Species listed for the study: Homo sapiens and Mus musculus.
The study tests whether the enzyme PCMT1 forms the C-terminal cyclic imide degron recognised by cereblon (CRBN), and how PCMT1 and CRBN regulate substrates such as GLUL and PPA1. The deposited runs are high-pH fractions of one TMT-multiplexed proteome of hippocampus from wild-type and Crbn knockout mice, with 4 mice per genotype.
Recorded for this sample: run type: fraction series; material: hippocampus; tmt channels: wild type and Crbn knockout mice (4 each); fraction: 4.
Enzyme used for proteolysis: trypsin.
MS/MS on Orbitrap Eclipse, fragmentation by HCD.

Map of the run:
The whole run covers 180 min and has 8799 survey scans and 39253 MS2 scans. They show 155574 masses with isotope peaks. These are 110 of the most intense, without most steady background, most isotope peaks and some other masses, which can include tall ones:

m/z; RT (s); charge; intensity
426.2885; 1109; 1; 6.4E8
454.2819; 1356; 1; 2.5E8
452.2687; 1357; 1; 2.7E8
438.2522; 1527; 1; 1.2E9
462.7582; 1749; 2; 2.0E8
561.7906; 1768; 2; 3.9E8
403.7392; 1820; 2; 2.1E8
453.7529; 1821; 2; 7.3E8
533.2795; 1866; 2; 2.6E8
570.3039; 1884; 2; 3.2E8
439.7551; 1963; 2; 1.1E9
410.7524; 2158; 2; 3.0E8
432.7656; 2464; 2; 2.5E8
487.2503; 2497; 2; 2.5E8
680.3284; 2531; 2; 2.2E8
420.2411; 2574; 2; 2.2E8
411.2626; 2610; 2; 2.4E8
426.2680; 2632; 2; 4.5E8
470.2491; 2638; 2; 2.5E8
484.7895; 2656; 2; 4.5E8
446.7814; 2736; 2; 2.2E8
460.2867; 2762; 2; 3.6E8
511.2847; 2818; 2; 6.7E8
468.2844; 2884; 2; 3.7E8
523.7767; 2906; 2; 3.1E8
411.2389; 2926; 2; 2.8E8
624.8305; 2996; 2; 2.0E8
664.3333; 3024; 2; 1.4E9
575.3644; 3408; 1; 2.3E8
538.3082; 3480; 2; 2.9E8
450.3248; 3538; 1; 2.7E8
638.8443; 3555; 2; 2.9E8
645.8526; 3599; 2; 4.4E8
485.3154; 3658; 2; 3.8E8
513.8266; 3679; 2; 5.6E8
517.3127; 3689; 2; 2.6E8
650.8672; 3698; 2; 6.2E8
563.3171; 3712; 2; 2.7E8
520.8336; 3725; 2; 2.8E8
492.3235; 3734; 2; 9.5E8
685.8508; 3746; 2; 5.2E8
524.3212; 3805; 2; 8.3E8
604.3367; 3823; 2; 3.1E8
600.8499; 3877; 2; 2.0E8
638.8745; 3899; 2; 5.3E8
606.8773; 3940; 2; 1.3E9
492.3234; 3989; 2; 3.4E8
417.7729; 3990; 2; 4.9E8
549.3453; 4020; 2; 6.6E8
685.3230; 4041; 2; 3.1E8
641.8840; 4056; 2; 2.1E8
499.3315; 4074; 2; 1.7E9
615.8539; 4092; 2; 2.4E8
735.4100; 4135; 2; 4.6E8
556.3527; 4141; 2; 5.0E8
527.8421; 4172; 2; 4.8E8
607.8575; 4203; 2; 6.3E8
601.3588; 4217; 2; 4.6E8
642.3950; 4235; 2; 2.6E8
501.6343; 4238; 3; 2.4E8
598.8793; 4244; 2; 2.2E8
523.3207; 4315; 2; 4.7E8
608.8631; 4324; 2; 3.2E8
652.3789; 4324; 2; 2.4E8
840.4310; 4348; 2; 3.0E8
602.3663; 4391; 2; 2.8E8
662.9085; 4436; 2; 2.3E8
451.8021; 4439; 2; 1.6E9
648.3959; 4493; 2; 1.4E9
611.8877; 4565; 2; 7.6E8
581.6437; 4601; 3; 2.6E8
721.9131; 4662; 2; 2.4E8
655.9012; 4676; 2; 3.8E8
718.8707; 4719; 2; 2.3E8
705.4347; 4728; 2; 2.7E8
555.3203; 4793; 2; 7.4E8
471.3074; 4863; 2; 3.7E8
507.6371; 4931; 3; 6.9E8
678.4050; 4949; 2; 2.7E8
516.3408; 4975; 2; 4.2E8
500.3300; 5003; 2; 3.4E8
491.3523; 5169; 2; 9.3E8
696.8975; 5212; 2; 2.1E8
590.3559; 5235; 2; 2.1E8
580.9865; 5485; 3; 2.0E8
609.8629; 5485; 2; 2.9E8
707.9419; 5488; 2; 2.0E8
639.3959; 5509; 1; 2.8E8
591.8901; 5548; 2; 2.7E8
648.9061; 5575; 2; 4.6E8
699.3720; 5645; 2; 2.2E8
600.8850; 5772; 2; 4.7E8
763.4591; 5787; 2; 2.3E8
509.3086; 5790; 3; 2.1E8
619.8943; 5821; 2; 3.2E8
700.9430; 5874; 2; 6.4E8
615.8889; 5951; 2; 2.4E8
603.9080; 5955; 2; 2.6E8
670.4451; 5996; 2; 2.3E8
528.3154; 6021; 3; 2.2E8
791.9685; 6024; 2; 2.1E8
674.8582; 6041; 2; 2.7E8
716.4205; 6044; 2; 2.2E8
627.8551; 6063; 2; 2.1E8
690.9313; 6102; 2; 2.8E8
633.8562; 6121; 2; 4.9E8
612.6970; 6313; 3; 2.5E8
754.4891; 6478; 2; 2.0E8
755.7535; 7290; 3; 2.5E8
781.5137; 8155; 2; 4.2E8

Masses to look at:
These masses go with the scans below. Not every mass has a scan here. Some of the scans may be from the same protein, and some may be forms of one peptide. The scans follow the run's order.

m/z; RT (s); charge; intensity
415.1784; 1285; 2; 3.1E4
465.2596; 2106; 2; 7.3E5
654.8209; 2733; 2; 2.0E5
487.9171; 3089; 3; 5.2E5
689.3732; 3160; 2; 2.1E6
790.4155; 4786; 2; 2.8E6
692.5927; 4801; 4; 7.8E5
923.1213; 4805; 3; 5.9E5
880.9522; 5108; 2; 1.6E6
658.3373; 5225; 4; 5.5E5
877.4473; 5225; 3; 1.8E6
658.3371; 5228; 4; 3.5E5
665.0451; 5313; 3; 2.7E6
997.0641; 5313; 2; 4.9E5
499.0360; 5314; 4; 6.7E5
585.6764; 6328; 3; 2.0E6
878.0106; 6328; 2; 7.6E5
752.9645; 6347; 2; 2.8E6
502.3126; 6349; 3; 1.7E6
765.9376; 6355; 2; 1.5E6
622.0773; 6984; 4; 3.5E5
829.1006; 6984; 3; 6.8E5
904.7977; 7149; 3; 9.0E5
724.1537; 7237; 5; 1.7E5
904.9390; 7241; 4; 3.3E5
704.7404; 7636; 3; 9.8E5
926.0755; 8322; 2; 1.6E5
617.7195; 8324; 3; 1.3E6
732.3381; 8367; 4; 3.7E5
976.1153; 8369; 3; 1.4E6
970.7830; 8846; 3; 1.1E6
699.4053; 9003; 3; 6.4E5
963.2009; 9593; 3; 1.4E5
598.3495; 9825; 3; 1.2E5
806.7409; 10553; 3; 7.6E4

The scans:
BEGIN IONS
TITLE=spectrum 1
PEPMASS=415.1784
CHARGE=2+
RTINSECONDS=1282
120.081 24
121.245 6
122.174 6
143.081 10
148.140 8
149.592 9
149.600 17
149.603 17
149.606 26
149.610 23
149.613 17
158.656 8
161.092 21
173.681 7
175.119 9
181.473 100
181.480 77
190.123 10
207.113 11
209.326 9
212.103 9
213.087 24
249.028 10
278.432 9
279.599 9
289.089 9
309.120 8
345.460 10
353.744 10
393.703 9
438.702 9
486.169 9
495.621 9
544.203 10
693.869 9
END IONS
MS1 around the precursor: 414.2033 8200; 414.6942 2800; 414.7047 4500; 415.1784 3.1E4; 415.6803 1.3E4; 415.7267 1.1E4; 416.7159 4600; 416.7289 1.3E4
Top candidate: not identified

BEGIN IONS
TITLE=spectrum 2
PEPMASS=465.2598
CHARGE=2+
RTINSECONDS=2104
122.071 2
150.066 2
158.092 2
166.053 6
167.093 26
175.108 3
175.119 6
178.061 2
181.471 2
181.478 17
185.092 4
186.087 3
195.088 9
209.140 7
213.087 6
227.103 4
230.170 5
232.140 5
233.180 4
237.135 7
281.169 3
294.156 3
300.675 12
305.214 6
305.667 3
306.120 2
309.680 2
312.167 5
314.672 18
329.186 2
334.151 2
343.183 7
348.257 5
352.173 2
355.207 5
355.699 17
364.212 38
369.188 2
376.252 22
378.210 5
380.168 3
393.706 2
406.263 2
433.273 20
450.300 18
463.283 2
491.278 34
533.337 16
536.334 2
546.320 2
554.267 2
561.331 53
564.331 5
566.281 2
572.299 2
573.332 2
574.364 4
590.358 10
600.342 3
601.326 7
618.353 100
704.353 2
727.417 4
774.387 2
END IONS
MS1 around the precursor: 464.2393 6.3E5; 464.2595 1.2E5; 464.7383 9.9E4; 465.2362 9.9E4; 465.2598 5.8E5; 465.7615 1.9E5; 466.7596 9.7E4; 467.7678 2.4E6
Top candidate: (tmtpro)-AGQGHVG, very likely
Ions assigned: int. GQ-CO 158.092, int. GH-CO 167.093, y2 175.108, int. GQ 186.087, int. GH 195.088, int. HV-CO 209.140, int. HV 237.135, y3-H2O 294.156, tag ion 305.214, y3 312.167, a1 348.257, y4 369.188, b1 376.252, b5^2+ 378.210, int. GQGH 380.168, b2 433.273, a3 533.337, y6 554.267, b3 561.331, a4 590.358, b4-H2O 600.342, b4-NH3 601.326, b4 618.353

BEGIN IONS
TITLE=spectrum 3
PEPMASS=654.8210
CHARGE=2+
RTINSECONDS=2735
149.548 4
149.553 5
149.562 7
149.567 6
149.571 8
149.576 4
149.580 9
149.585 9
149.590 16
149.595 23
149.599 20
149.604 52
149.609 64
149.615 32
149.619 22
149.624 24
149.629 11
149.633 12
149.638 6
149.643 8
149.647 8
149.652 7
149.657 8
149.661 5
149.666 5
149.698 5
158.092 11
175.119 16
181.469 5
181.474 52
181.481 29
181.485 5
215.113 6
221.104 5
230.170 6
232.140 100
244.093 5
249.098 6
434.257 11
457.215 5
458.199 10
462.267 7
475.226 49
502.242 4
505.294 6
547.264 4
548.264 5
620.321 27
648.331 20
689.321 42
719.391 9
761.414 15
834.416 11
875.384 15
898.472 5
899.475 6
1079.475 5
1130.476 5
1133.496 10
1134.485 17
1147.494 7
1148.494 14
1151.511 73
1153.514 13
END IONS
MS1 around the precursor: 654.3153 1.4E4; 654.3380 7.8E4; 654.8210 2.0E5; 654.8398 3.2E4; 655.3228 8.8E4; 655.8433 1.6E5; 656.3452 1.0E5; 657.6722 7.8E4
Top candidate: (tmtpro)-EADVDQDGR, near certain
Ions assigned: y1-NH3 158.092, y1 175.119, y2-NH3 215.113, y2 232.140, b1 434.257, y4-H2O 457.215, y4-NH3 458.199, y4 475.226, b2 505.294, b3 620.321, y6 689.321, b4 719.391, b5 834.416, y8 875.384

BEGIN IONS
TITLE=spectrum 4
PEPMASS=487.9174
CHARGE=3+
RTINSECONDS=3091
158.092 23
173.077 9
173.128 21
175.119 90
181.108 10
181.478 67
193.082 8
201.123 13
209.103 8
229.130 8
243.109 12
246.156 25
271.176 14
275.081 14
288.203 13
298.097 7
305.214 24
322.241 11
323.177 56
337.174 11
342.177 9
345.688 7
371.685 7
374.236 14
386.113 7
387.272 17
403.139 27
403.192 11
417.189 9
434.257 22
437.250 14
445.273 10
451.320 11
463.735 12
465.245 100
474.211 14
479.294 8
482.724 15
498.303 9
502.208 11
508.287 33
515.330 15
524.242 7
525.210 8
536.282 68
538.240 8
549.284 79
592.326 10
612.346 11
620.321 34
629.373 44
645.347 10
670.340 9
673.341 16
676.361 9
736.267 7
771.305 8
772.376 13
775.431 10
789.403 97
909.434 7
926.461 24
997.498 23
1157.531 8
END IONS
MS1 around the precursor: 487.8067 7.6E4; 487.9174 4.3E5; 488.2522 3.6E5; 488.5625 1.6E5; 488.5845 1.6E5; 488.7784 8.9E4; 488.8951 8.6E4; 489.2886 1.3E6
Top candidate: (tmtpro)-C(cam)AHC(cam)NQVIR, near certain
Ions assigned: y1-NH3 158.092, y1 175.119, int. AH-CO 181.108, int. AH 209.103, int. NQ 243.109, y2-NH3 271.176, int. C(cam)N 275.081, y2 288.203, int. HC(cam) 298.097, tag ion 305.214, b3^2+ 337.174, int. NQV 342.177, y3 387.272, int. C(cam)NQ 403.139, b4^2+ 417.189, a1 437.250, y7^2+ 463.735, b1 465.245, b5^2+ 474.211, y4-NH3 498.303, int. C(cam)NQV 502.208, a2 508.287, y4 515.330, b2 536.282, b6^2+ 538.240, y5-NH3 612.346, y5 629.373, a3 645.347, b3 673.341, y6-NH3 772.376, y6 789.403, y7-NH3 909.434, y7 926.461, y8 997.498

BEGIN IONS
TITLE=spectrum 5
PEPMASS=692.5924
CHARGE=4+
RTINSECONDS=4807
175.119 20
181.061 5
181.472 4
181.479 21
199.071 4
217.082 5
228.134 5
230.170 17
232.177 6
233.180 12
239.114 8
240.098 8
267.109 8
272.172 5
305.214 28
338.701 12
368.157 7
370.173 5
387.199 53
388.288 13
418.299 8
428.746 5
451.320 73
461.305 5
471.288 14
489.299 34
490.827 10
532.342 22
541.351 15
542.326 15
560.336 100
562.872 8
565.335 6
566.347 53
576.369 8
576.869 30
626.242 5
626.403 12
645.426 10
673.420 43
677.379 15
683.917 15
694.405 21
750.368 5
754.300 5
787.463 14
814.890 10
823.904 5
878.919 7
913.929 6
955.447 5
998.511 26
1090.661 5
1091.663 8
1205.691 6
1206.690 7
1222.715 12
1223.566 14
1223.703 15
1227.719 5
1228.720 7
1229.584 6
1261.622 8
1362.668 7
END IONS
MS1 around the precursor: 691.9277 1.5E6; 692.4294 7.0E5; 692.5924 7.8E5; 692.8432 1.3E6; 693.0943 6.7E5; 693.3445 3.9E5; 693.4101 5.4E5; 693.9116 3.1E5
Top candidate: (tmtpro)-PSALNSEEETHEQSTEQDK(tmtpro), near certain
Ions assigned: int. SE-H2O 199.071, int. SE 217.082, int. LN 228.134, int. TH 239.114, int. HE 267.109, tag ion 305.214, y3-H2O^2+ 338.701, int. ETH 368.157, y1 451.320, a2 461.305, b2-H2O 471.288, b2 489.299, a3 532.342, b3-H2O 542.326, b3 560.336, y2 566.347, a4 645.426, b4 673.420, y3-NH3 677.379, y3 694.405, b11^2+ 750.368, b5 787.463, b12^2+ 814.890, b13^2+ 878.919, b14-NH3^2+ 913.929, b9 1261.622, b10 1362.668

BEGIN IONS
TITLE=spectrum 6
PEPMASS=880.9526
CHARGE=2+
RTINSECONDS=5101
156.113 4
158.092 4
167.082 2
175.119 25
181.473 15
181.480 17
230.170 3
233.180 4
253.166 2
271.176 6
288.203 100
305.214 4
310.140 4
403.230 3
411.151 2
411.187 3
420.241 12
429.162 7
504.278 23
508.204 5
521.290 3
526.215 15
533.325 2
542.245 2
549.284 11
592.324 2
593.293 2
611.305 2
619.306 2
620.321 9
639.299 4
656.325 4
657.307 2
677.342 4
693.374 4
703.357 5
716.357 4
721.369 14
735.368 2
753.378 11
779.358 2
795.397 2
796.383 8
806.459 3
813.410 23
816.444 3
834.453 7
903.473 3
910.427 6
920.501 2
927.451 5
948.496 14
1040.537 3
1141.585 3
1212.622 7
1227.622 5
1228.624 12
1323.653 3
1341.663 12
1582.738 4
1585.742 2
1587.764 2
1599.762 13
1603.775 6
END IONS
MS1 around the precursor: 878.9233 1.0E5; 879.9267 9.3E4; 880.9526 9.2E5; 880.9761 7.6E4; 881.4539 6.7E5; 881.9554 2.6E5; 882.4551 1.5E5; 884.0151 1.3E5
Top candidate: (tmtpro)-DEATLNPPDTDIR, near certain
Ions assigned: y1-NH3 158.092, y1 175.119, y2-NH3 271.176, y2 288.203, tag ion 305.214, int. PPD 310.140, y3 403.230, int. PPDT 411.187, b1 420.241, int. PDTD 429.162, y4 504.278, a2 521.290, int. PPDTD 526.215, int. PDTDI 542.245, b2 549.284, a3 592.324, y5 619.306, b3 620.321, int. PPDTDI 639.299, a4 693.374, b4-H2O 703.357, y6 716.357, b4 721.369, y7-H2O 795.397, y7-NH3 796.383, a5 806.459, y7 813.410, b5-H2O 816.444, b5 834.453, y8-NH3 910.427, a6 920.501, y8 927.451, b6 948.496, y9 1040.537, y10 1141.585, y11 1212.622, y12-H2O 1323.653, y12 1341.663

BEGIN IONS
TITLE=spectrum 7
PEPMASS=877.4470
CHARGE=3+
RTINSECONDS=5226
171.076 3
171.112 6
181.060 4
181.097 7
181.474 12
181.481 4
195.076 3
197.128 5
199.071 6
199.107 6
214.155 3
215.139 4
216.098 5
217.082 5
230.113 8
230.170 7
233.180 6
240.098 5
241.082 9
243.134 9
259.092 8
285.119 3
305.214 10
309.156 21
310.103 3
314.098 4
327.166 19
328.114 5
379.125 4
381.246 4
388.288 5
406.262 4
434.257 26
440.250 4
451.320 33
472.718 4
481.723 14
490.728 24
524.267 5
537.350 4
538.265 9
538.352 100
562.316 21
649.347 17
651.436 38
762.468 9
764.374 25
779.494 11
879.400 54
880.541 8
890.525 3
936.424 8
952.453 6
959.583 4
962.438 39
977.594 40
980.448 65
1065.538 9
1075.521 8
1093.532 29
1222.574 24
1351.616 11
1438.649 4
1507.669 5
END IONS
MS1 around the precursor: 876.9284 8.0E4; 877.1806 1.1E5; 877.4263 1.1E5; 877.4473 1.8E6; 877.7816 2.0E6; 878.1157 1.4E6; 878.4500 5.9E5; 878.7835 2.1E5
Top candidate: (tmtpro)-EQSDDTLEESSQPTQISK(tmtpro), near certain
Ions assigned: int. PT-CO 171.112, int. PT-H2O 181.097, int. TL-H2O 197.128, int. DT-H2O 199.071, int. PT 199.107, int. TL 215.139, int. QS 216.098, int. DT 217.082, int. TQ 230.113, int. EE-H2O 241.082, int. LE 243.134, int. EE 259.092, tag ion 305.214, int. QPT-H2O 309.156, int. QPT 327.166, y4-H2O^2+ 381.246, a1 406.262, b1 434.257, int. PTQI 440.250, y1 451.320, y2 538.352, b2 562.316, b3 649.347, y3 651.436, y4-NH3 762.468, b4 764.374, y4 779.494, b5 879.400, y5 880.541, a6 952.453, y6-H2O 959.583, b6-H2O 962.438, y6 977.594, b6 980.448, a7 1065.538, b7-H2O 1075.521, b7 1093.532, b8 1222.574, b9 1351.616, b10 1438.649, b11-H2O 1507.669

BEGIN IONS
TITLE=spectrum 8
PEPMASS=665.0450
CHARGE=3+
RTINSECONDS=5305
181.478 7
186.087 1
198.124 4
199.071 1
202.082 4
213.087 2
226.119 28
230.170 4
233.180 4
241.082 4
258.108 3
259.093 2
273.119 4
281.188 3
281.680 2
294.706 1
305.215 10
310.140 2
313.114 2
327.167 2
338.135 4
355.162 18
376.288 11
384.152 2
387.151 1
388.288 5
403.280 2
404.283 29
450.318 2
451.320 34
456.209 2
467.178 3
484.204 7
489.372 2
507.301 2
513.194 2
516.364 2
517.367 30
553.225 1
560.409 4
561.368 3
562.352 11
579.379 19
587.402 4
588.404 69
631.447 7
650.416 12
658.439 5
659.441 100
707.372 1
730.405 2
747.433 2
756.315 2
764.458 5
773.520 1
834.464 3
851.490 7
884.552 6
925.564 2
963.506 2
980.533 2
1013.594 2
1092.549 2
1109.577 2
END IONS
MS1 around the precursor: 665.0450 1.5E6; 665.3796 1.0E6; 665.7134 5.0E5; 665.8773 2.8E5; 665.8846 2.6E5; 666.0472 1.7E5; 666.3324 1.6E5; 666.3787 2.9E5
Top candidate: (tmtpro)-VLAAPQEESNAQK(tmtpro), near certain
Ions assigned: int. NA 186.087, int. PQ-CO 198.124, int. SN 202.082, int. PQ 226.119, int. EE-H2O 241.082, int. QE 258.108, int. EE 259.093, int. SNA 273.119, y2-NH3^2+ 281.680, tag ion 305.215, int. PQE 355.162, a1 376.288, int. QEE 387.151, b1 404.283, y1 451.320, int. PQEE 484.204, a2 489.372, b2 517.367, a3 560.409, y2-H2O 561.368, y2-NH3 562.352, y2 579.379, b3 588.404, a4 631.447, y3 650.416, b4 659.441, y4-NH3 747.433, y4 764.458, y5-NH3 834.464, y5 851.490, b6 884.552, y6-NH3 963.506, y6 980.533, b7 1013.594, y7-NH3 1092.549, y7 1109.577

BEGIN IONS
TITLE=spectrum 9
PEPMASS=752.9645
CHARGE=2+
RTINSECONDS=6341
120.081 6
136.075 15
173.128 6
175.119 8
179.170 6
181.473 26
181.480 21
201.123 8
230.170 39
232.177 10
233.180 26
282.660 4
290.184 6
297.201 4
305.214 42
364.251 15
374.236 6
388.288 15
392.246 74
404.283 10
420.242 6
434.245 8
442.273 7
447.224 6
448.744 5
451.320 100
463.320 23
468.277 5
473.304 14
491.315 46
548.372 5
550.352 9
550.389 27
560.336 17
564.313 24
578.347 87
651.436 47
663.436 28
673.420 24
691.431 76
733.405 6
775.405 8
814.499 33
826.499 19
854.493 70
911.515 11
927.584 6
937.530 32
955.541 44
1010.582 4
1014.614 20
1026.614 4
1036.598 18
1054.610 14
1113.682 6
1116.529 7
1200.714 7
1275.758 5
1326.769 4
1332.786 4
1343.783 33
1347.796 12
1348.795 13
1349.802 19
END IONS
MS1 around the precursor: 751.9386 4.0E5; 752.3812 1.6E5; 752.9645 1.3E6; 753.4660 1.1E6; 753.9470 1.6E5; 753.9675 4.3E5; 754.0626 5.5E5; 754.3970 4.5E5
Top candidate: (tmtpro)-SVSLYTVK(tmtpro), near certain
Ions assigned: Imm-Y 136.075, int. SL-CO 173.128, int. SL 201.123, tag ion 305.214, a1 364.251, b1 392.246, y1 451.320, a2 463.320, b2-H2O 473.304, b2 491.315, a3 550.352, y2 550.389, b3-H2O 560.336, b3 578.347, y3 651.436, a4 663.436, b4-H2O 673.420, b4 691.431, y4 814.499, a5 826.499, b5 854.493, y5 927.584, b6-H2O 937.530, b6 955.541, y6 1014.614, a7 1026.614, b7-H2O 1036.598, b7 1054.610, y7 1113.682

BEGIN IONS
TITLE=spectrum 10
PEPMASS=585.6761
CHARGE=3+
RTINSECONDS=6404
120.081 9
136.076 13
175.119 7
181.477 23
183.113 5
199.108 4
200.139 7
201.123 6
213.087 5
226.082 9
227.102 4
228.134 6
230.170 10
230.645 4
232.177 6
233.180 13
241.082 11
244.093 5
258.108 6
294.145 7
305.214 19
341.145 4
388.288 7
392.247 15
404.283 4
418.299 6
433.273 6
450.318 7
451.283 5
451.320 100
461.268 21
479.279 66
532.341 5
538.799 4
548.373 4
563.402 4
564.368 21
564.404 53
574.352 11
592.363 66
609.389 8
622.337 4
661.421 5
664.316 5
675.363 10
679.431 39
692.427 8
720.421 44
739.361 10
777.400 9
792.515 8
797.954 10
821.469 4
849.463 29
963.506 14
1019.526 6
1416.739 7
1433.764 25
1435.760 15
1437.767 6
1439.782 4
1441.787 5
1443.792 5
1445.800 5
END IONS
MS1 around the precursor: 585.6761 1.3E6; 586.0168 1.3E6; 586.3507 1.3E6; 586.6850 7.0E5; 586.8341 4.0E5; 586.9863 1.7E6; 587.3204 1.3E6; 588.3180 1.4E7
Top candidate: (tmtpro)-SSLQENLDLK(tmtpro), near certain
Ions assigned: int. SL-H2O 183.113, int. NL-CO 200.139, int. SL 201.123, int. EN-H2O 226.082, int. NL 228.134, int. EN 244.093, int. QE 258.108, tag ion 305.214, b1 392.247, a2 451.283, y1 451.320, b2-H2O 461.268, b2 479.279, a3 564.368, y2 564.404, b3-H2O 574.352, b3 592.363, y3-H2O 661.421, y3 679.431, a4 692.427, b4 720.421, y4 792.515, a5 821.469, b5 849.463, b6 963.506

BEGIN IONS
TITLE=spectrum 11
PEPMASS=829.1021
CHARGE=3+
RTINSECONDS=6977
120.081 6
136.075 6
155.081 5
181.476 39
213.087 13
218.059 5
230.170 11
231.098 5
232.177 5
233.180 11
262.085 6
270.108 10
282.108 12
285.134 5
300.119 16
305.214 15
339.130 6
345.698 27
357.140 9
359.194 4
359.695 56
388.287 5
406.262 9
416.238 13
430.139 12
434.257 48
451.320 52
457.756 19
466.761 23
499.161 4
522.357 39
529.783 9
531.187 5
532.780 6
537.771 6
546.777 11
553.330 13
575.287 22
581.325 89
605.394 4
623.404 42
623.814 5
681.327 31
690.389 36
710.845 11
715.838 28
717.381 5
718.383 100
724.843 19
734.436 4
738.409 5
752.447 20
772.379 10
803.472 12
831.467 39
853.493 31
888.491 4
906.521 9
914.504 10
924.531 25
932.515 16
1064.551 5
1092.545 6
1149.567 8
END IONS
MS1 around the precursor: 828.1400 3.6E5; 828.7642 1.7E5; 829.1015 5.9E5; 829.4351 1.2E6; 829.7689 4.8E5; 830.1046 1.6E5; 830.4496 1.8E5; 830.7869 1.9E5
Top candidate: (tmtpro)-EFHITC(cam)GPDSLATETAK(tmtpro), near certain
Ions assigned: Imm-F 120.081, int. GP 155.081, int. PD 213.087, int. C(cam)G 218.059, int. TE 231.098, int. TC(cam) 262.085, int. GPD 270.108, int. PDS-H2O 282.108, int. FH 285.134, int. PDS 300.119, tag ion 305.214, int. GPDS 357.140, b3^2+ 359.695, a1 406.262, b4^2+ 416.238, int. C(cam)GPD 430.139, b1 434.257, y1 451.320, b5-H2O^2+ 457.756, b5^2+ 466.761, y2 522.357, b6-H2O^2+ 537.771, b6^2+ 546.777, a2 553.330, b7^2+ 575.287, b2 581.325, y3-H2O 605.394, y3 623.404, b8^2+ 623.814, b9^2+ 681.327, a3 690.389, b10-H2O^2+ 715.838, b3 718.383, b10^2+ 724.843, y4-H2O 734.436, y4 752.447, b11-H2O^2+ 772.379, a4 803.472, b4 831.467, y5 853.493, y6-H2O 906.521, b5-H2O 914.504, y6 924.531, b5 932.515, a6 1064.551, b6 1092.545, b7 1149.567

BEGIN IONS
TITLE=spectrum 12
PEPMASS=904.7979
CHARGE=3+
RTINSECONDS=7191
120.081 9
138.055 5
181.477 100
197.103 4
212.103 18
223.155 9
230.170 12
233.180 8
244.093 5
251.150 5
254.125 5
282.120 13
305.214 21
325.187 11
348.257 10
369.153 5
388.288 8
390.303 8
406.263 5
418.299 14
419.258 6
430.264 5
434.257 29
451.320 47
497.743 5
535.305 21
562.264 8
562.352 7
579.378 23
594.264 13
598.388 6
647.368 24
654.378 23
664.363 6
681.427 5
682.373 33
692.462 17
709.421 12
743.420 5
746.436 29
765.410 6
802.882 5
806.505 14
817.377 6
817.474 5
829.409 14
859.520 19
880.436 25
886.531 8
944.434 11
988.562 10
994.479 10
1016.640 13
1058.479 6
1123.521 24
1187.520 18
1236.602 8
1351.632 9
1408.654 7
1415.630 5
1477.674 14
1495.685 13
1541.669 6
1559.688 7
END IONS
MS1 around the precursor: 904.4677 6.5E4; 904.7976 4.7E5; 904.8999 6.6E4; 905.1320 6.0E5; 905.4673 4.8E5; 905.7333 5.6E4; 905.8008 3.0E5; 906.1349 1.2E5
Top candidate: (tmtpro)-ETFM(ox)DNEIDGSHLPNLQK(tmtpro), near certain
Ions assigned: Imm-F 120.081, int. GSH 282.120, tag ion 305.214, int. LPN 325.187, a1 406.263, b1 434.257, y1 451.320, b2 535.305, y2-NH3 562.352, y2 579.378, a3 654.378, b3-H2O 664.363, b3 682.373, y3 692.462, b4-CH4SO 765.410, y4 806.505, b4 829.409, b5-CH4SO 880.436, y5-NH3 886.531, b5 944.434, b6-CH4SO 994.479, y6 1016.640, b6 1058.479, b7-CH4SO 1123.521, b7 1187.520, b8-CH4SO 1236.602, b9-CH4SO 1351.632, b10-CH4SO 1408.654, b9 1415.630, b11-CH4SO 1495.685, b11-H2O 1541.669, b11 1559.688

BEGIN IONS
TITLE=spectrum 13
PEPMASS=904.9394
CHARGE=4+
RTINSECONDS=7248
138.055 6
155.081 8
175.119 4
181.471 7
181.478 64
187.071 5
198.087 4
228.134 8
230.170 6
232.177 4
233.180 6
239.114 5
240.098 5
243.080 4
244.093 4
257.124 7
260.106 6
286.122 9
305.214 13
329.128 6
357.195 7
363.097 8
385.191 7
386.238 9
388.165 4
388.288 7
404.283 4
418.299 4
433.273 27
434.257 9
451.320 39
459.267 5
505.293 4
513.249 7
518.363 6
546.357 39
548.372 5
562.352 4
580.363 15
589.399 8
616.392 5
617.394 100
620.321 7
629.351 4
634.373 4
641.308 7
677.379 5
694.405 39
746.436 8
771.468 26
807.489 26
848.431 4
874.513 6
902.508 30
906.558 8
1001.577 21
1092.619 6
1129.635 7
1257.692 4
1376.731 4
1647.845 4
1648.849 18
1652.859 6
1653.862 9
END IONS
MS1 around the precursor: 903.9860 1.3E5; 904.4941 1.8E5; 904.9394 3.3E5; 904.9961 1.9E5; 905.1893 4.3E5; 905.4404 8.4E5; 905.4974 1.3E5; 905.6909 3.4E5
Top candidate: (tmtpro)-QLAPGMVQQMQSVC(cam)SDC(cam)NGEGEVINEK(tmtpro), near certain
Ions assigned: int. PG 155.081, int. GE 187.071, int. VQ 228.134, int. NE 244.093, int. QQ 257.124, int. QM 260.106, int. PGM 286.122, tag ion 305.214, int. C(cam)SD 363.097, int. PGMV 385.191, int. QQM 388.165, b1 433.273, y1 451.320, int. PGMVQ 513.249, a2 518.363, b2 546.357, y2-H2O 562.352, y2 580.363, a3 589.399, b3 617.394, int. PGMVQQ 641.308, y3-NH3 677.379, y3 694.405, b5 771.468, y4 807.489, a6 874.513, b6 902.508, y5 906.558, b7 1001.577, y7 1092.619, b8 1129.635, b9 1257.692

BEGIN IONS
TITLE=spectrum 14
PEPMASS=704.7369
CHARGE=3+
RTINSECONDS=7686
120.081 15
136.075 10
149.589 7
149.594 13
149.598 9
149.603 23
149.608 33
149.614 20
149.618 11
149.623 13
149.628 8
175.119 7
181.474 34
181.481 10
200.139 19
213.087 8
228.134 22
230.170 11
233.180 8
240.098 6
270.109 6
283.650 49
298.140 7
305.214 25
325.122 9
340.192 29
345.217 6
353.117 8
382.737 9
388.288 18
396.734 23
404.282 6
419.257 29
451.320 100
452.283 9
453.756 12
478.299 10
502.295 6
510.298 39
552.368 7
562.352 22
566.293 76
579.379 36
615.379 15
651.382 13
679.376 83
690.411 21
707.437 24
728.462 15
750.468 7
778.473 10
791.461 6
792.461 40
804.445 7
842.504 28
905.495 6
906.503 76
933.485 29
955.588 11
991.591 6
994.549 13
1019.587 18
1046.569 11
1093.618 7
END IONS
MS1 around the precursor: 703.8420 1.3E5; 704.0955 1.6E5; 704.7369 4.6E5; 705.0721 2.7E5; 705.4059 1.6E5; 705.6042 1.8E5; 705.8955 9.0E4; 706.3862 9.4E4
Top candidate: (tmtpro)-NM(ox)LINIVDTAQQK(tmtpro), near certain
Ions assigned: int. IN-CO 200.139, int. IN 228.134, tag ion 305.214, b1 419.257, y1 451.320, b2-CH4SO 502.295, y2-NH3 562.352, b2 566.293, y2 579.379, b3-CH4SO 615.379, a3 651.382, b3 679.376, y3-NH3 690.411, y3 707.437, b4-CH4SO 728.462, y4 778.473, b4 792.461, b5-CH4SO 842.504, b5 906.503, b6-CH4SO 955.588, a6 991.591, y6 994.549, b6 1019.587, y7 1093.618

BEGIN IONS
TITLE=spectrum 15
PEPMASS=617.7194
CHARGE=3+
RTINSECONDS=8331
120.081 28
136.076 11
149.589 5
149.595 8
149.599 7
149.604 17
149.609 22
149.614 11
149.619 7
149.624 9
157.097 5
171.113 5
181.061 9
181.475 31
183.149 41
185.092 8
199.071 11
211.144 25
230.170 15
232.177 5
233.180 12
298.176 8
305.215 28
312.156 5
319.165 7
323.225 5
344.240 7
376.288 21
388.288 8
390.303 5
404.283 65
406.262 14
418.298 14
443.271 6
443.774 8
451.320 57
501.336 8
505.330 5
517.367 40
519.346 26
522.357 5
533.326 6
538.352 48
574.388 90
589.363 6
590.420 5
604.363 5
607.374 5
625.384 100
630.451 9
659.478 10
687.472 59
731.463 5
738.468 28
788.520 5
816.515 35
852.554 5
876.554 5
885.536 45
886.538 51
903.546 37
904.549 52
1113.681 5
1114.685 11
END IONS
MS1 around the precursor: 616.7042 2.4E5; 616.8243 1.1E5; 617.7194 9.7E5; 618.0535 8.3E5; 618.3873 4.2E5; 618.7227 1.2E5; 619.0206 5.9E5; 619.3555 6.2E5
Top candidate: (tmtpro)-VLGLESPLISSK(tmtpro), near certain
Ions assigned: int. SP-CO 157.097, int. LG 171.113, int. PL-CO 183.149, int. SP 185.092, int. PL 211.144, int. SPL 298.176, tag ion 305.215, a1 376.288, b1 404.283, y1 451.320, b2 517.367, y2 538.352, b3 574.388, y3-H2O 607.374, y3 625.384, a4 659.478, b4 687.472, y4 738.468, a5 788.520, b5 816.515, b6-H2O 885.536, b6 903.546, b8 1113.681

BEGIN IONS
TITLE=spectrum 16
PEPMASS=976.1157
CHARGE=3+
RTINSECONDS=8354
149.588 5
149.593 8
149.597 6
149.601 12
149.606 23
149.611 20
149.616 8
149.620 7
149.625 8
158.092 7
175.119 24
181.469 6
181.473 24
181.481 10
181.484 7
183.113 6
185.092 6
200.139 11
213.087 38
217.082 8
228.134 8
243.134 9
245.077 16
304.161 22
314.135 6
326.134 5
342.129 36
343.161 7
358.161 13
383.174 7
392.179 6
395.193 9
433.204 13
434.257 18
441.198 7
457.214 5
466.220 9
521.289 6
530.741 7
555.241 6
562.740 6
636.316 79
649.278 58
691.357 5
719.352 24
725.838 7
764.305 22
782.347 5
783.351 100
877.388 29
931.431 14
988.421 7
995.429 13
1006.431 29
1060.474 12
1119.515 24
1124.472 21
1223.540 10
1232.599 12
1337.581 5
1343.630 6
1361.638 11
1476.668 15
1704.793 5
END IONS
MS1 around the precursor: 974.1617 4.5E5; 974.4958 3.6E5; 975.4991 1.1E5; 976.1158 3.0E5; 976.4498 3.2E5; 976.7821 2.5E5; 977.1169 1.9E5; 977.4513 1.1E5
Top candidate: (tmtpro)-ESDM(ox)PDEVNIDELLELDSEEER, near certain
Ions assigned: y1-NH3 158.092, y1 175.119, int. PD-CO 185.092, int. NI-CO 200.139, int. PD 213.087, int. SE 217.082, int. NI 228.134, int. EL 243.134, int. DE 245.077, y2 304.161, int. PDE 342.129, int. EVN 343.161, int. IDE 358.161, y3 433.204, b1 434.257, int. PDEV 441.198, b2 521.289, int. PDEVN 555.241, b3 636.316, y5 649.278, b4-CH4SO 719.352, y6 764.305, b4 783.351, y7 877.388, b6-CH4SO 931.431, y8-H2O 988.421, b6 995.429, y8 1006.431, b7-CH4SO 1060.474, y9 1119.515, b7 1124.472, b8 1223.540, y10 1232.599, b9 1337.581, y11-H2O 1343.630, y11 1361.638, y12 1476.668

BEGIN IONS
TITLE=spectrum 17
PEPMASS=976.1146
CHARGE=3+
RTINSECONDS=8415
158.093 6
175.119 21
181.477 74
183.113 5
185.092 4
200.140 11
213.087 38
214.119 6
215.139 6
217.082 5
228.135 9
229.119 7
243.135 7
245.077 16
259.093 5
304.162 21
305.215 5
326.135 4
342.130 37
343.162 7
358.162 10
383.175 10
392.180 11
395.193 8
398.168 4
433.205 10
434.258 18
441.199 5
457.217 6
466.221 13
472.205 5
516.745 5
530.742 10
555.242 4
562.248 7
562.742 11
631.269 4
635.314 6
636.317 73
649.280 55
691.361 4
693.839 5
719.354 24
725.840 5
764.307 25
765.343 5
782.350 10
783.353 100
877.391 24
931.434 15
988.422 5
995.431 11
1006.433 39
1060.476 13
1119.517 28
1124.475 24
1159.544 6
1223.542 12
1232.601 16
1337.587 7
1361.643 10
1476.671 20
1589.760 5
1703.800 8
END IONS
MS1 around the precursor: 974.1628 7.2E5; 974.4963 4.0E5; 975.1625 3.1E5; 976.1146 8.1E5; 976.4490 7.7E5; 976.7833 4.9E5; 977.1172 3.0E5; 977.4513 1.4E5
The same precursor as scan 16. Recurring here: that scan's y5, y6, y7, y8, y9, y10, y11 and y12.
Top candidate: (tmtpro)-ESDM(ox)PDEVNIDELLELDSEEER, near certain
Ions assigned: y1-NH3 158.093, y1 175.119, int. PD-CO 185.092, int. NI-CO 200.140, int. PD 213.087, int. VN 214.119, int. EL-CO 215.139, int. SE 217.082, int. NI 228.135, int. EV 229.119, int. EL 243.135, int. DE 245.077, int. EE 259.093, y2 304.162, tag ion 305.215, int. PDE 342.130, int. EVN 343.162, int. IDE 358.162, y3 433.205, b1 434.258, int. PDEV 441.199, int. NIDE 472.205, int. PDEVN 555.242, y4 562.248, y5-H2O 631.269, b3 636.317, y5 649.280, b4-CH4SO 719.354, y6 764.307, b4-H2O 765.343, b4 783.353, y7 877.391, b6-CH4SO 931.434, y8-H2O 988.422, b6 995.431, y8 1006.433, b7-CH4SO 1060.476, y9 1119.517, b7 1124.475, b8-CH4SO 1159.544, b8 1223.542, y10 1232.601, b9 1337.587, y11 1361.643, y12 1476.671, y13 1589.760, y14 1703.800

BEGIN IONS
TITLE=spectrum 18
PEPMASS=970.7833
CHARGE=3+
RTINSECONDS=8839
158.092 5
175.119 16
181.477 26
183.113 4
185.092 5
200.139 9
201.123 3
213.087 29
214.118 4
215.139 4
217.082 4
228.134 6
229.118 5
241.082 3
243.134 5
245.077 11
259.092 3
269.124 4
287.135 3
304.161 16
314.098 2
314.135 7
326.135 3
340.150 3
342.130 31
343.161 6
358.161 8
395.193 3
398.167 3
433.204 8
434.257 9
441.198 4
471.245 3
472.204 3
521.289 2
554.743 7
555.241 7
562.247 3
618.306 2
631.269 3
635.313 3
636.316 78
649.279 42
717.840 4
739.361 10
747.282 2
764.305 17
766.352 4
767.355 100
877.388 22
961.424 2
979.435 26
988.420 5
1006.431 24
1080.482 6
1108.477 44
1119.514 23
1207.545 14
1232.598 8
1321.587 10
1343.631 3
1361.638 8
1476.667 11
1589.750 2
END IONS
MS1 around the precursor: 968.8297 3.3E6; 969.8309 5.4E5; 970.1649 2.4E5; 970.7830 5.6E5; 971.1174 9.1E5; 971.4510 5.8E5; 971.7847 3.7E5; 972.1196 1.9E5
Relative to scan 17, this peptide measures about 15.99 Da lighter. The peaks in common include scan 17's y6, y7, y8, y9, y10, y11, y12 and y13. Shifted by that mass: that scan's b4 to 767.355, b6 to 979.435, b7 to 1108.477, b8 to 1207.545, b9 to 1321.587.
Top candidate: (tmtpro)-ESDMPDEVNIDELLELDSEEER, near certain
Ions assigned: y1-NH3 158.092, y1 175.119, int. PD-CO 185.092, int. NI-CO 200.139, int. EV-CO 201.123, int. PD 213.087, int. VN 214.118, int. EL-CO 215.139, int. SE 217.082, int. NI 228.134, int. EV 229.118, int. EE-H2O 241.082, int. EL 243.134, int. DE 245.077, int. EE 259.092, y2-NH3 287.135, y2 304.161, int. IDE-H2O 340.150, int. PDE 342.130, int. EVN 343.161, int. IDE 358.161, y3 433.204, b1 434.257, int. PDEV 441.198, int. IDEL 471.245, int. NIDE 472.204, b2 521.289, int. PDEVN 555.241, y4 562.247, b3-H2O 618.306, y5-H2O 631.269, b3 636.316, y5 649.279, a4 739.361, y6-NH3 747.282, y6 764.305, b4 767.355, y7 877.388, b6-H2O 961.424, b6 979.435, y8-H2O 988.420, y8 1006.431, a7 1080.482, b7 1108.477, y9 1119.514, b8 1207.545, y10 1232.598, b9 1321.587, y11-H2O 1343.631, y11 1361.638, y12 1476.667, y13 1589.750

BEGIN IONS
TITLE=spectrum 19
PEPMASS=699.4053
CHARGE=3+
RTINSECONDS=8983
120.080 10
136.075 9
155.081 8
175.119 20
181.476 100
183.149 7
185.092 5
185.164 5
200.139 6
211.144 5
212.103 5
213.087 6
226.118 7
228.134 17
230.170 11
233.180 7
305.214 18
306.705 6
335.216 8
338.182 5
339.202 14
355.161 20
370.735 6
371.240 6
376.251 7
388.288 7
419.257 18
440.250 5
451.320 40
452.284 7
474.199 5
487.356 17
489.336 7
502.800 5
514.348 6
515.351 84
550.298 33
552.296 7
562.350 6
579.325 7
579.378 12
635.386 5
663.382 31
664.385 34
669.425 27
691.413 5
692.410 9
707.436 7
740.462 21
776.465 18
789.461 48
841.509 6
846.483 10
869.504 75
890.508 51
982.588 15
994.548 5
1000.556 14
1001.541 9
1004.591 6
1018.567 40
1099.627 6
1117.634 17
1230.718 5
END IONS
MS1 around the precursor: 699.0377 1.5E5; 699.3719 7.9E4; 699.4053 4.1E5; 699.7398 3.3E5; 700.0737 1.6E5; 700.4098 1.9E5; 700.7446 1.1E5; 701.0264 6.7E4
Compared with scan 14, this peptide measures about 15.99 Da lighter. Recurring here: scan 14's b1, y1, y2, y3 and y6. Shifted by that mass: scan 14's b2 to 550.298, b3 to 663.382, b4 to 776.465, b5 to 890.508.
Top candidate: (tmtpro)-NMLINIVDTAQQK(tmtpro), near certain
Ions assigned: tag ion 305.214, b1 419.257, y1 451.320, b2 550.298, y2-NH3 562.350, y2 579.378, a3 635.386, b3 663.382, y3 707.436, b4 776.465, b5 890.508, y6 994.548

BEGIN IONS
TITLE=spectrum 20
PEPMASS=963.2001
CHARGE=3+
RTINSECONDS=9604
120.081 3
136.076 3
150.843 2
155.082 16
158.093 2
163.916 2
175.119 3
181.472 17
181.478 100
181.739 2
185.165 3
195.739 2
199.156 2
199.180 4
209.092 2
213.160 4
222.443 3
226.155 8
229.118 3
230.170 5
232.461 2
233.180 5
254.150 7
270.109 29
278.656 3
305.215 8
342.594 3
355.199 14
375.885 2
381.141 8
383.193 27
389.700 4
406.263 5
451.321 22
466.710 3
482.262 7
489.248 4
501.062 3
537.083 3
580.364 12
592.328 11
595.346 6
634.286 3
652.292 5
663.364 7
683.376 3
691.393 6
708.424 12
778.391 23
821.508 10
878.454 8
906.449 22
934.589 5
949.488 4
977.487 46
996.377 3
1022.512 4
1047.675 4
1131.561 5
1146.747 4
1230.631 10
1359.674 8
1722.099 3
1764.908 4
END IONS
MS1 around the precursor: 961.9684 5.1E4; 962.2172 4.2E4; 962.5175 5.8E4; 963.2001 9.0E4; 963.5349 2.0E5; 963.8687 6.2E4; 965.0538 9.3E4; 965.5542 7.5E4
Top candidate: (tmtpro)-TGEADQAPGVEPGDIVLLLQEK(tmtpro), near certain
Ions assigned: int. PGV 254.150, int. PGD 270.109, tag ion 305.215, int. PGVE 383.193, b1 406.263, y1 451.321, int. PGDIV 482.262, y2 580.364, b3 592.328, int. PGDIVL 595.346, b4 663.364, y3-NH3 691.393, y3 708.424, b5 778.391, y4 821.508, a6 878.454, b6 906.449, y5 934.589, a7 949.488, b7 977.487, y6 1047.675, b9 1131.561, y7 1146.747, b10 1230.631, b11 1359.674

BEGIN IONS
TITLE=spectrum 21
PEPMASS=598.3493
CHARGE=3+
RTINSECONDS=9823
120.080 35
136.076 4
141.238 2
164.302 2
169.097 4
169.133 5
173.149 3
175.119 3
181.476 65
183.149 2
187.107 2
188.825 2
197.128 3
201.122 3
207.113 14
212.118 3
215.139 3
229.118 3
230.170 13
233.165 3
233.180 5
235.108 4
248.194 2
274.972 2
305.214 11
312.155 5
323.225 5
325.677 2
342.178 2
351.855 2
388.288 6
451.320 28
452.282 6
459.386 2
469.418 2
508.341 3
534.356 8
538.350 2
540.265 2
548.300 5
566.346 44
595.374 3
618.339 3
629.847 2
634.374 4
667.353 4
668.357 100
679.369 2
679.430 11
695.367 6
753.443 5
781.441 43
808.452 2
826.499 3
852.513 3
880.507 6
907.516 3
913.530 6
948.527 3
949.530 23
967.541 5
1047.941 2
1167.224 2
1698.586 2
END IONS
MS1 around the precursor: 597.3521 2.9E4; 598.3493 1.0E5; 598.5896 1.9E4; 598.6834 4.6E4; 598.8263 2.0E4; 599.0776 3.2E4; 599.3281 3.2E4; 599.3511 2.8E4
Top candidate: (tmtpro)-FTDIVSFLDK(tmtpro), near certain
Ions assigned: Imm-F 120.080, int. VS-H2O 169.097, int. VS 187.107, int. DI-CO 201.122, int. SF-CO 207.113, int. DI 229.118, int. SF 235.108, tag ion 305.214, y1 451.320, b1 452.282, y2 566.346, b3 668.357, y3 679.430, a4 753.443, b4 781.441, y4 826.499, a5 852.513, b5 880.507, y5 913.530, b6-H2O 949.530, b6 967.541

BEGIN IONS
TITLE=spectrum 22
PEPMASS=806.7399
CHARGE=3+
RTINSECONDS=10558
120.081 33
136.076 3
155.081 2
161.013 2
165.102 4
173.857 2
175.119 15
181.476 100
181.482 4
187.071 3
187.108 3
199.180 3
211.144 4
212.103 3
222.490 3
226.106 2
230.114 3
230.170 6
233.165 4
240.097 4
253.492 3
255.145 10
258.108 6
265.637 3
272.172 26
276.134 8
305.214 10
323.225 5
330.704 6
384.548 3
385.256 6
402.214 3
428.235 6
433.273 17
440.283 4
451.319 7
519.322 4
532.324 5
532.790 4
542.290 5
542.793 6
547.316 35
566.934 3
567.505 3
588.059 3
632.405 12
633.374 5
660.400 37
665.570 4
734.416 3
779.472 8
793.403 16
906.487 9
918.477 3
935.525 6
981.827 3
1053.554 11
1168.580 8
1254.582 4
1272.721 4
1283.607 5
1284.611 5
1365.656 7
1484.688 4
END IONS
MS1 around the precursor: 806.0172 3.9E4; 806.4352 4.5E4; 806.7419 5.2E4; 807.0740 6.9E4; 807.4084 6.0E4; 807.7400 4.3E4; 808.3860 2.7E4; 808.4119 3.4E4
Top candidate: (tmtpro)-QNLFQEADDFLC(cam)TFLPR, near certain
Ions assigned: Imm-F 120.081, y1 175.119, int. AD 187.071, int. LP 211.144, int. QE-CO 230.114, int. QE-H2O 240.097, y2-NH3 255.145, int. QE 258.108, y2 272.172, int. FQ 276.134, tag ion 305.214, y3 385.256, b1 433.273, a2 519.322, y4 532.324, b2 547.316, a3 632.405, y5 633.374, b3 660.400, y6 793.403, y7 906.487, b5 935.525, y8 1053.554, y9 1168.580, y10 1283.607, y10 13C 1284.611, b9 1365.656

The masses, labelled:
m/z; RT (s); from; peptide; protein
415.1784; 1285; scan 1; unlabelled; -
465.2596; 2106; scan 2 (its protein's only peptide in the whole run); (tmtpro)-AGQGHVG; Iba57 (or a close relative) (rests on one peptide)
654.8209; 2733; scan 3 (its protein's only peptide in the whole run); (tmtpro)-EADVDQDGR; CALML5 of Homo sapiens, a contaminant (rests on one peptide)
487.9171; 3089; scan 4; (tmtpro)-C(cam)AHC(cam)NQVIR; Pdlim5
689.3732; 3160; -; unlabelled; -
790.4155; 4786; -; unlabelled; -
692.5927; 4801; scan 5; (tmtpro)-PSALNSEEETHEQSTEQDK(tmtpro); Sparcl1
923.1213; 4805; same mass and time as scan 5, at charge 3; (tmtpro)-PSALNSEEETHEQSTEQDK(tmtpro); Sparcl1
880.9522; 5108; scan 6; (tmtpro)-DEATLNPPDTDIR; Nlgn2
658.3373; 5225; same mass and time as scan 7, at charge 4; (tmtpro)-EQSDDTLEESSQPTQISK(tmtpro); Sparcl1
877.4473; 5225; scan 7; (tmtpro)-EQSDDTLEESSQPTQISK(tmtpro); Sparcl1
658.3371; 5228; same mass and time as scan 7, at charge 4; (tmtpro)-EQSDDTLEESSQPTQISK(tmtpro); Sparcl1
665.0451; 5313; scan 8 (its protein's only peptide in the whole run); (tmtpro)-VLAAPQEESNAQK(tmtpro); Ldah (rests on one peptide)
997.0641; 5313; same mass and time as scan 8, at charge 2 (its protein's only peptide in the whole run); (tmtpro)-VLAAPQEESNAQK(tmtpro); Ldah (rests on one peptide)
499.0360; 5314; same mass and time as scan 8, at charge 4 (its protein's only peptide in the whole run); (tmtpro)-VLAAPQEESNAQK(tmtpro); Ldah (rests on one peptide)
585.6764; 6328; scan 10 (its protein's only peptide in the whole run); (tmtpro)-SSLQENLDLK(tmtpro); Svil (rests on one peptide)
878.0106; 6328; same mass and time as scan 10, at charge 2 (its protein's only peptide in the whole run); (tmtpro)-SSLQENLDLK(tmtpro); Svil (rests on one peptide)
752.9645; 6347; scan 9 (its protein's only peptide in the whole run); (tmtpro)-SVSLYTVK(tmtpro); Nln (rests on one peptide)
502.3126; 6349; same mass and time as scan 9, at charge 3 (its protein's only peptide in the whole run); (tmtpro)-SVSLYTVK(tmtpro); Nln (rests on one peptide)
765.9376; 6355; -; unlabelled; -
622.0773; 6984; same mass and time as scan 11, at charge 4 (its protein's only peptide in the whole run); (tmtpro)-EFHITC(cam)GPDSLATETAK(tmtpro); Pitrm1 (rests on one peptide)
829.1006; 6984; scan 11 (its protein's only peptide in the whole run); (tmtpro)-EFHITC(cam)GPDSLATETAK(tmtpro); Pitrm1 (rests on one peptide)
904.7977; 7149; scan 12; (tmtpro)-ETFM(ox)DNEIDGSHLPNLQK(tmtpro); Shank2
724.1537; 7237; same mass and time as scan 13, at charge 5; (tmtpro)-QLAPGMVQQMQSVC(cam)SDC(cam)NGEGEVINEK(tmtpro); Dnaja2
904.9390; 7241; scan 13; (tmtpro)-QLAPGMVQQMQSVC(cam)SDC(cam)NGEGEVINEK(tmtpro); Dnaja2
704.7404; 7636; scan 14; (tmtpro)-NM(ox)LINIVDTAQQK(tmtpro); Shank2
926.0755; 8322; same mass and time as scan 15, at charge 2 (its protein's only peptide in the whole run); (tmtpro)-VLGLESPLISSK(tmtpro); Arhgef12 (rests on one peptide)
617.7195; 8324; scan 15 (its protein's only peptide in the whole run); (tmtpro)-VLGLESPLISSK(tmtpro); Arhgef12 (rests on one peptide)
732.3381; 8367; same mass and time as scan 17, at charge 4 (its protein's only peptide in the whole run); (tmtpro)-ESDM(ox)PDEVNIDELLELDSEEER; Ppp1r14a (rests on one peptide)
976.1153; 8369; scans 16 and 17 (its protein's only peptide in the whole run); (tmtpro)-ESDM(ox)PDEVNIDELLELDSEEER; Ppp1r14a (rests on one peptide)
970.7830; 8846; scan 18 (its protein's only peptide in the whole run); (tmtpro)-ESDMPDEVNIDELLELDSEEER; Ppp1r14a (rests on one peptide)
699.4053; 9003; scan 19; (tmtpro)-NMLINIVDTAQQK(tmtpro); Shank2
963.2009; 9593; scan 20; (tmtpro)-TGEADQAPGVEPGDIVLLLQEK(tmtpro); Dnaja2
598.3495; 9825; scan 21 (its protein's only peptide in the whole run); (tmtpro)-FTDIVSFLDK(tmtpro); Epha6 (rests on one peptide)
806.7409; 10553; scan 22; (tmtpro)-QNLFQEADDFLC(cam)TFLPR; Psme2

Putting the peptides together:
- Scans 5 and 7: 2 peptides of SPARC-like protein 1 (Sparcl1, P70663). These scans cover residues 65-83 and 238-255 of its 650 residues.
- Scans 12, 14 and 19: 2 peptides of SH3 and multiple ankyrin repeat domains protein 2 (Shank2, Q80Z38). These scans cover residues 922-934 and 1432-1449 of its 1476 residues.
- Scans 13 and 20: 2 peptides of DnaJ homolog subfamily A member 2 (Dnaja2, Q9QYJ0). These scans cover residues 173-199 and 234-255 of its 412 residues.